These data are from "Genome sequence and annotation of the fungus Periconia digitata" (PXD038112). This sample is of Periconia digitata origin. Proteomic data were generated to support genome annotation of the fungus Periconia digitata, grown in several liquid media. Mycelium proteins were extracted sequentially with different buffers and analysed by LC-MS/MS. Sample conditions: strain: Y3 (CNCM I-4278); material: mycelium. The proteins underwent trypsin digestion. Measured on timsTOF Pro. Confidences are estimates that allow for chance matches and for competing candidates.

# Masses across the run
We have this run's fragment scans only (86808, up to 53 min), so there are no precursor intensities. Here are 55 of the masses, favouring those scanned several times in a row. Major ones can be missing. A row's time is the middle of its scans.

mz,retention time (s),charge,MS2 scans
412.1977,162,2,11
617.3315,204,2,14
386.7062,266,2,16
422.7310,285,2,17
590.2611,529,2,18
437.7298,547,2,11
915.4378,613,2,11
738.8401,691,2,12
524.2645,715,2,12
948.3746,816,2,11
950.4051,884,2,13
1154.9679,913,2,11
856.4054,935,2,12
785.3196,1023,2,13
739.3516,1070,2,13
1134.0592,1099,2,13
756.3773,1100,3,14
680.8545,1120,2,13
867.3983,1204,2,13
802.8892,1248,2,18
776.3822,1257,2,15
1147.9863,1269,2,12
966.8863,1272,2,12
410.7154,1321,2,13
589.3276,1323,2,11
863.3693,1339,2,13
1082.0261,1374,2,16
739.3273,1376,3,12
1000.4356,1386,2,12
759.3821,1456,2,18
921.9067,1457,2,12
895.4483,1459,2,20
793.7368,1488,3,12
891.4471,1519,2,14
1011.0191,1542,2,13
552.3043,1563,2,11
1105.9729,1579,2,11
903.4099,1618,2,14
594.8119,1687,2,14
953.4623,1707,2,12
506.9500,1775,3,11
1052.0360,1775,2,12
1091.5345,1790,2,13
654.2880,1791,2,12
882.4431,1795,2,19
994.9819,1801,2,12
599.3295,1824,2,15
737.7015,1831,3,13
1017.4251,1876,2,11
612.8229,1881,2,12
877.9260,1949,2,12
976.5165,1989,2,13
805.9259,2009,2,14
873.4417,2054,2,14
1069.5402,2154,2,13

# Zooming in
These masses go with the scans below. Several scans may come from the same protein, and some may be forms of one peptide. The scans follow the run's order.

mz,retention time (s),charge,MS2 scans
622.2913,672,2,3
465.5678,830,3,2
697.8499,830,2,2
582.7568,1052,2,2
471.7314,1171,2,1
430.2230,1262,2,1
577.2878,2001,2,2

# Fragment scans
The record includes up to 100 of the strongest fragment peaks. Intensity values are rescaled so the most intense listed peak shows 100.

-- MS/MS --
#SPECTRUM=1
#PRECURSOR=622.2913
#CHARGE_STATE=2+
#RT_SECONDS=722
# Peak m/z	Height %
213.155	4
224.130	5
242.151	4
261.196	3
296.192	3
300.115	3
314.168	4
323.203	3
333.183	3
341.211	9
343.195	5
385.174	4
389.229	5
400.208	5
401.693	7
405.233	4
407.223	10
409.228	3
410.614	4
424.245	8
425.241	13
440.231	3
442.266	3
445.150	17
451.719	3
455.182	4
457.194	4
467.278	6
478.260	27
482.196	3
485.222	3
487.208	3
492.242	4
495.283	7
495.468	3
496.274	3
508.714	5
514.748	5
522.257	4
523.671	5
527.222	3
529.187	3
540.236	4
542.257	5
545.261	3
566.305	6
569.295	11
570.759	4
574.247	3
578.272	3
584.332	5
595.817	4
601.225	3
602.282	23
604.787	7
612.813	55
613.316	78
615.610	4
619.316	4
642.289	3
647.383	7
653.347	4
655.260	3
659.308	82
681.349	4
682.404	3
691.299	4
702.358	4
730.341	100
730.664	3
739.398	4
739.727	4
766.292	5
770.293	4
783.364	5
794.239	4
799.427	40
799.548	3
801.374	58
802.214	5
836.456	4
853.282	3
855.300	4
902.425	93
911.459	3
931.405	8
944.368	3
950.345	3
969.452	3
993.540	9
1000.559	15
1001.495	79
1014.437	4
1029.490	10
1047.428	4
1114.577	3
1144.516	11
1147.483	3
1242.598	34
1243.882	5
Sequences that fit: no reliable match

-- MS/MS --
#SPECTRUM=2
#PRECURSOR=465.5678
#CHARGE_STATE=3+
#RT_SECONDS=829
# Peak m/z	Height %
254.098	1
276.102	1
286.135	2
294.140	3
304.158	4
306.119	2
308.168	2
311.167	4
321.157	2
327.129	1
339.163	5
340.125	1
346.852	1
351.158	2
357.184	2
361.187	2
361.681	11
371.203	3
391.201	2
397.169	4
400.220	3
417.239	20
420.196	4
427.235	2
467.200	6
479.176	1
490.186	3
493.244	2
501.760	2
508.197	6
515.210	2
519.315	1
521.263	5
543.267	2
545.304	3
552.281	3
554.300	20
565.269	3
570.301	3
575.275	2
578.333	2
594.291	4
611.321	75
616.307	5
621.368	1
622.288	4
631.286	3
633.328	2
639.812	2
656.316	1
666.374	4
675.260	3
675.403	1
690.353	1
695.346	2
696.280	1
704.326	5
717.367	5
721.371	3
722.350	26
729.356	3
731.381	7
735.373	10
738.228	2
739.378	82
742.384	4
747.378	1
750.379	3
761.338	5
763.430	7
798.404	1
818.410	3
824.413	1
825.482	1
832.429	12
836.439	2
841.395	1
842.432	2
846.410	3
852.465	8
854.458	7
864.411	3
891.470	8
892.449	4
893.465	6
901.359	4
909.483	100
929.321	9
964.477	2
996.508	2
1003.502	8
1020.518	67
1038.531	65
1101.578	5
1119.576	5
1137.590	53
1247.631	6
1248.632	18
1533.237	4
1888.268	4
Sequences that fit:
1. EQVEGLQGHLER [confident, 99%]
Ions assigned: 304.16 y2, 417.24 y3, 554.30 y4, 611.32 y5, 739.38 y6, 852.47 y7, 909.48 y8, 1038.53 y9, 1137.59 y10, 633.33 y11++, 656.32 b6, 841.40 b8, 400.22 y3-NH3, 594.29 y5-NH3, 721.37 y6-H2O, 722.35 y6-NH3, 361.19 y6-H2O++, 361.68 y6-NH3++, 891.47 y8-H2O, 892.45 y8-NH3, 1020.52 y9-H2O, 1119.58 y10-H2O, 1247.63 y11-H2O, 1248.63 y11-NH3, 339.16 b3-H2O, 286.14 internal VEG, 308.17 internal GHL

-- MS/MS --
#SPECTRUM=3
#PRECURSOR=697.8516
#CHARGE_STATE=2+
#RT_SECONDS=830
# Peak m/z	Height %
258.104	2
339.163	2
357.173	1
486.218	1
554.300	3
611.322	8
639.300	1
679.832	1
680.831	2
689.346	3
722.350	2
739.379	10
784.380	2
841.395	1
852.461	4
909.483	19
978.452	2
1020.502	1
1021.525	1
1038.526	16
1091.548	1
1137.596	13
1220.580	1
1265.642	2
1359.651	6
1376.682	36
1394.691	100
Same neutral mass as scan 2, at another charge and at about the same time. Recurring here: scan 2's b8, y4, y5, y6, y7, y8, y9 and y10.
Sequences that fit:
1. EQVEGLQGHLER [confident, 99%]
Ions assigned: 554.30 y4, 611.32 y5, 739.38 y6, 852.46 y7, 909.48 y8, 1038.53 y9, 1137.60 y10, 1265.64 y11, 258.10 b2, 357.17 b3, 486.22 b4, 784.38 b7, 841.40 b8, 978.45 b9, 1091.55 b10, 1220.58 b11, 722.35 y6-NH3, 1020.50 y9-H2O, 339.16 b3-H2O, 639.30 b6-NH3, 689.35 precursor-NH3++, 1394.69 precursor

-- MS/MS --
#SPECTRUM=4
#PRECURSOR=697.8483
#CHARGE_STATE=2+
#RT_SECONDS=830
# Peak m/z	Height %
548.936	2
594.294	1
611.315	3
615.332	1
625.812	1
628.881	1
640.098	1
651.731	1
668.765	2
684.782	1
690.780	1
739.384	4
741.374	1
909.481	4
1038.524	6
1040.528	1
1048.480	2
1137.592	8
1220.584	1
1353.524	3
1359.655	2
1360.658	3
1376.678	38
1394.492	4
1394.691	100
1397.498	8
The same neutral mass as scan 2, at another charge and at about the same time. Shared peaks include that scan's y5, y6, y8, y9 and y10.
Sequences that fit:
1. EQVEGLQGHLER [probable, 90%]
Ions assigned: 611.32 y5, 739.38 y6, 909.48 y8, 1038.52 y9, 1137.59 y10, 1220.58 b11, 594.29 y5-NH3, 1394.69 precursor

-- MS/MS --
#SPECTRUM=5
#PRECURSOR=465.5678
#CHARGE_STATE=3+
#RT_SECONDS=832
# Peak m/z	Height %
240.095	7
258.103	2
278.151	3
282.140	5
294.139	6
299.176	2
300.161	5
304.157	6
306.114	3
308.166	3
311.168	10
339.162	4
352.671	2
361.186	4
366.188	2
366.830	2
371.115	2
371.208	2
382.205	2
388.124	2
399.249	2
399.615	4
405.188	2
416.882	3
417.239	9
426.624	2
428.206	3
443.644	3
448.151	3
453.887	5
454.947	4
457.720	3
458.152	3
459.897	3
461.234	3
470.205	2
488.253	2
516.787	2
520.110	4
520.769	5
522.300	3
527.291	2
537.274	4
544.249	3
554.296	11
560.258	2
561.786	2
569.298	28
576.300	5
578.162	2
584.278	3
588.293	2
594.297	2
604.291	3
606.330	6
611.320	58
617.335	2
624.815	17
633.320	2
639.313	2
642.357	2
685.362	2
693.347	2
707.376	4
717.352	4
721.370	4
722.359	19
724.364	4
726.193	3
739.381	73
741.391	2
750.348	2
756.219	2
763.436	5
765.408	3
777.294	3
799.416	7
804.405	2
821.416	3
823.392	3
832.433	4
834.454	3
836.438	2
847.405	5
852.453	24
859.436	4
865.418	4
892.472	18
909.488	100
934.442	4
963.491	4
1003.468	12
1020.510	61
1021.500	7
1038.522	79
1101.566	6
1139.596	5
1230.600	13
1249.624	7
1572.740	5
The same precursor as scan 2 and at about the same time. Shared peaks include that scan's y3, y4, y5, y6, y7, y8, y9 and y11++.
Sequences that fit:
1. EQVEGLQGHLER [confident, 99%]
Ions assigned: 304.16 y2, 417.24 y3, 554.30 y4, 611.32 y5, 739.38 y6, 852.45 y7, 909.49 y8, 1038.52 y9, 569.30 y10++, 633.32 y11++, 258.10 b2, 537.27 y4-NH3, 594.30 y5-NH3, 721.37 y6-H2O, 722.36 y6-NH3, 361.19 y6-H2O++, 834.45 y7-H2O, 892.47 y8-NH3, 1020.51 y9-H2O, 1021.50 y9-NH3, 624.82 y11-NH3++, 240.10 b2-H2O, 339.16 b3-H2O, 823.39 b8-H2O, 459.90 precursor-NH3+++, 308.17 internal GHL, 428.21 internal EGLQ

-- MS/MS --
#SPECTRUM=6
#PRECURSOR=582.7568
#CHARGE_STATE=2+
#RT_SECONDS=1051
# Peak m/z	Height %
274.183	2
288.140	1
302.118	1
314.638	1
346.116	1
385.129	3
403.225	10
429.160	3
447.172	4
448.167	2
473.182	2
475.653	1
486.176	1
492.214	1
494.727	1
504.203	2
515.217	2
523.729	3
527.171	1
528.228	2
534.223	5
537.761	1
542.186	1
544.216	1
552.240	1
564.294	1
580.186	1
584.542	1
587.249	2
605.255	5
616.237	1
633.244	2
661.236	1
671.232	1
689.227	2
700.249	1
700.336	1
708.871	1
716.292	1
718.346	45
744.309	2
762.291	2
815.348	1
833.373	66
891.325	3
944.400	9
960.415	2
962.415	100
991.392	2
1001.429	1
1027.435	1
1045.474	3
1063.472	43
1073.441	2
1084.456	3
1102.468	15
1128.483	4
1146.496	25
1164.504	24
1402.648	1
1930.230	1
Sequences that fit:
1. TTEDWEEVR [confident, 99%]
Ions assigned: 274.18 y2, 403.23 y3, 718.35 y5, 833.37 y6, 962.42 y7, 1063.47 y8, 447.17 b4, 633.24 b5, 762.29 b6, 891.33 b7, 700.34 y5-H2O, 815.35 y6-H2O, 944.40 y7-H2O, 1045.47 y8-H2O, 523.73 y8-NH3++, 429.16 b4-H2O, 605.26 a5, 1164.50 precursor

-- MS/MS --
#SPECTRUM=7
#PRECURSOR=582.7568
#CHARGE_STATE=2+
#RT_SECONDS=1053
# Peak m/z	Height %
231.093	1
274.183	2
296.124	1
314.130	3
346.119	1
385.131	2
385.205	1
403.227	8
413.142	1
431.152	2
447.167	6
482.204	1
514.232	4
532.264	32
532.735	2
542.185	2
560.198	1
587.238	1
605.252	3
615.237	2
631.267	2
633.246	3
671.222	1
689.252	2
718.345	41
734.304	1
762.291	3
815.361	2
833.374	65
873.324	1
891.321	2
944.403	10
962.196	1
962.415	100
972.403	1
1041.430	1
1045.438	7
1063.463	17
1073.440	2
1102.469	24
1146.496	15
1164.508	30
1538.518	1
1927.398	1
The same precursor as scan 6 and at about the same time. Recurring here: scan 6's b6, b7, y2, y3, y5, y6, y7 and y8.
Sequences that fit:
1. TTEDWEEVR [confident, 99%]
Ions assigned: 274.18 y2, 403.23 y3, 532.26 y4, 718.35 y5, 833.37 y6, 962.42 y7, 1063.46 y8, 447.17 b4, 633.25 b5, 762.29 b6, 891.32 b7, 815.36 y6-H2O, 944.40 y7-H2O, 1045.44 y8-H2O, 314.13 b3-H2O, 615.24 b5-H2O, 873.32 b7-H2O, 972.40 b8-H2O, 605.25 a5, 1164.51 precursor, 346.12 internal TED, 413.14 internal EDW-H2O, 431.15 internal EDW, 560.20 internal EDWE

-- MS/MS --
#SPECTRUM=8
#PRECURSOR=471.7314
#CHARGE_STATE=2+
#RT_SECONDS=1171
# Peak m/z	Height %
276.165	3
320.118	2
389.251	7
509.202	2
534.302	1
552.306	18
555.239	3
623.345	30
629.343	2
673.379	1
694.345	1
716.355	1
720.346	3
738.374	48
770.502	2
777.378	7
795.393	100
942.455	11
Sequences that fit:
1. FGDAYLTR [confident, 99%]
Ions assigned: 276.17 y2, 389.25 y3, 552.31 y4, 623.35 y5, 738.37 y6, 795.39 y7, 320.12 b3, 534.30 y4-H2O, 777.38 y7-H2O, 942.46 precursor

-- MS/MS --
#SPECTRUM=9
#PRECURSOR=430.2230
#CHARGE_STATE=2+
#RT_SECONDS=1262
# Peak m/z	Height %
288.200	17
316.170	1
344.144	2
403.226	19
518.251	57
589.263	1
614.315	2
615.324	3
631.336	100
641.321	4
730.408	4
Sequences that fit:
1. EVLDDLR [confident, 98%]
Ions assigned: 288.20 y2, 403.23 y3, 518.25 y4, 631.34 y5, 316.17 y5++, 730.41 y6, 614.32 y5-NH3, 344.14 internal LDD

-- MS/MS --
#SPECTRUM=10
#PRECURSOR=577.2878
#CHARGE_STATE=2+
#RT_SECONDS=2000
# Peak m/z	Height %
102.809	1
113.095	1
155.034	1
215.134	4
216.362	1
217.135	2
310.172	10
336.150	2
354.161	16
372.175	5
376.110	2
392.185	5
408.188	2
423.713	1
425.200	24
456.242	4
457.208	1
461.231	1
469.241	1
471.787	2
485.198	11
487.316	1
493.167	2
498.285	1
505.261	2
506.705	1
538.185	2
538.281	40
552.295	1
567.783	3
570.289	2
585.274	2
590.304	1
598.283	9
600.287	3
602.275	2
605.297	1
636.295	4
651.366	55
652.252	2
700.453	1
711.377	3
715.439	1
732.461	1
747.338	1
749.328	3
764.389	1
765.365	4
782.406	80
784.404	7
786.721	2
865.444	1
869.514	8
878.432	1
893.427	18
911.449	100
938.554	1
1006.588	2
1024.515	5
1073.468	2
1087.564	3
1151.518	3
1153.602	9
Sequences that fit:
1. ELEMLLDYK [confident, 99%]
Ions assigned: 310.17 y2, 425.20 y3, 538.28 y4, 651.37 y5, 782.41 y6, 911.45 y7, 372.18 b3, 764.39 y6-H2O, 354.16 b3-H2O, 485.20 b4-H2O, 598.28 b5-H2O, 711.38 b6-H2O, 505.26 internal LLDY

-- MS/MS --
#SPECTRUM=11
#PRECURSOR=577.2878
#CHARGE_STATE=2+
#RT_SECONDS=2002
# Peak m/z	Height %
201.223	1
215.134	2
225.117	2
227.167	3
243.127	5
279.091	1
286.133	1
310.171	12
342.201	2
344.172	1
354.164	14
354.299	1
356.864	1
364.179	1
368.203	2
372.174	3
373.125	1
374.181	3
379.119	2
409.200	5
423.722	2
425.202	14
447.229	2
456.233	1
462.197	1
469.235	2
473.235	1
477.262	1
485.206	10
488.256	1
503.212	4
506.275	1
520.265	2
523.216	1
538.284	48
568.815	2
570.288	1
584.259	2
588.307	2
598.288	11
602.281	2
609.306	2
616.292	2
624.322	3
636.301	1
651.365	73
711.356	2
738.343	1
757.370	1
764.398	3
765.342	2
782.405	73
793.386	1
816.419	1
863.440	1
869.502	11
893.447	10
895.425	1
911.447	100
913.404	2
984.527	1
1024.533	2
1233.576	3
The same precursor as scan 10 and at about the same time. Shared peaks include that scan's b3, y2, y3, y4, y5, y6 and y7.
Sequences that fit:
1. ELEMLLDYK [confident, 99%]
Ions assigned: 310.17 y2, 425.20 y3, 538.28 y4, 651.37 y5, 782.41 y6, 911.45 y7, 456.23 y7++, 1024.53 y8, 372.17 b3, 503.21 b4, 616.29 b5, 520.27 y4-H2O, 764.40 y6-H2O, 893.45 y7-H2O, 447.23 y7-H2O++, 354.16 b3-H2O, 485.21 b4-H2O, 598.29 b5-H2O, 215.13 a2, 342.20 internal LLD

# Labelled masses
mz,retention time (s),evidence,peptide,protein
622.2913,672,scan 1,unlabelled,-
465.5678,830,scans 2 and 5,EQVEGLQGHLER,Endocytosis protein 3 (A0A9W4UGW1)
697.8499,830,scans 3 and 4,EQVEGLQGHLER,Endocytosis protein 3 (A0A9W4UGW1)
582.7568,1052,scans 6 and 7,TTEDWEEVR,Endocytosis protein 3 (A0A9W4UGW1)
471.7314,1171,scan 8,FGDAYLTR,Endocytosis protein 3 (A0A9W4UGW1)
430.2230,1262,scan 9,EVLDDLR,Endocytosis protein 3 (A0A9W4UGW1)
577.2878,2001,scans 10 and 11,ELEMLLDYK,Endocytosis protein 3 (A0A9W4UGW1)

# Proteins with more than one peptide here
- Scans 2, 3, 4, 5, 6, 7, 8, 9, 10 and 11: 5 peptides of Endocytosis protein 3 (PDIGIT_LOCUS7117, A0A9W4UGW1). These scans cover residues 257-264, 287-295, 333-341, 371-382 and 385-391 of its 401 residues.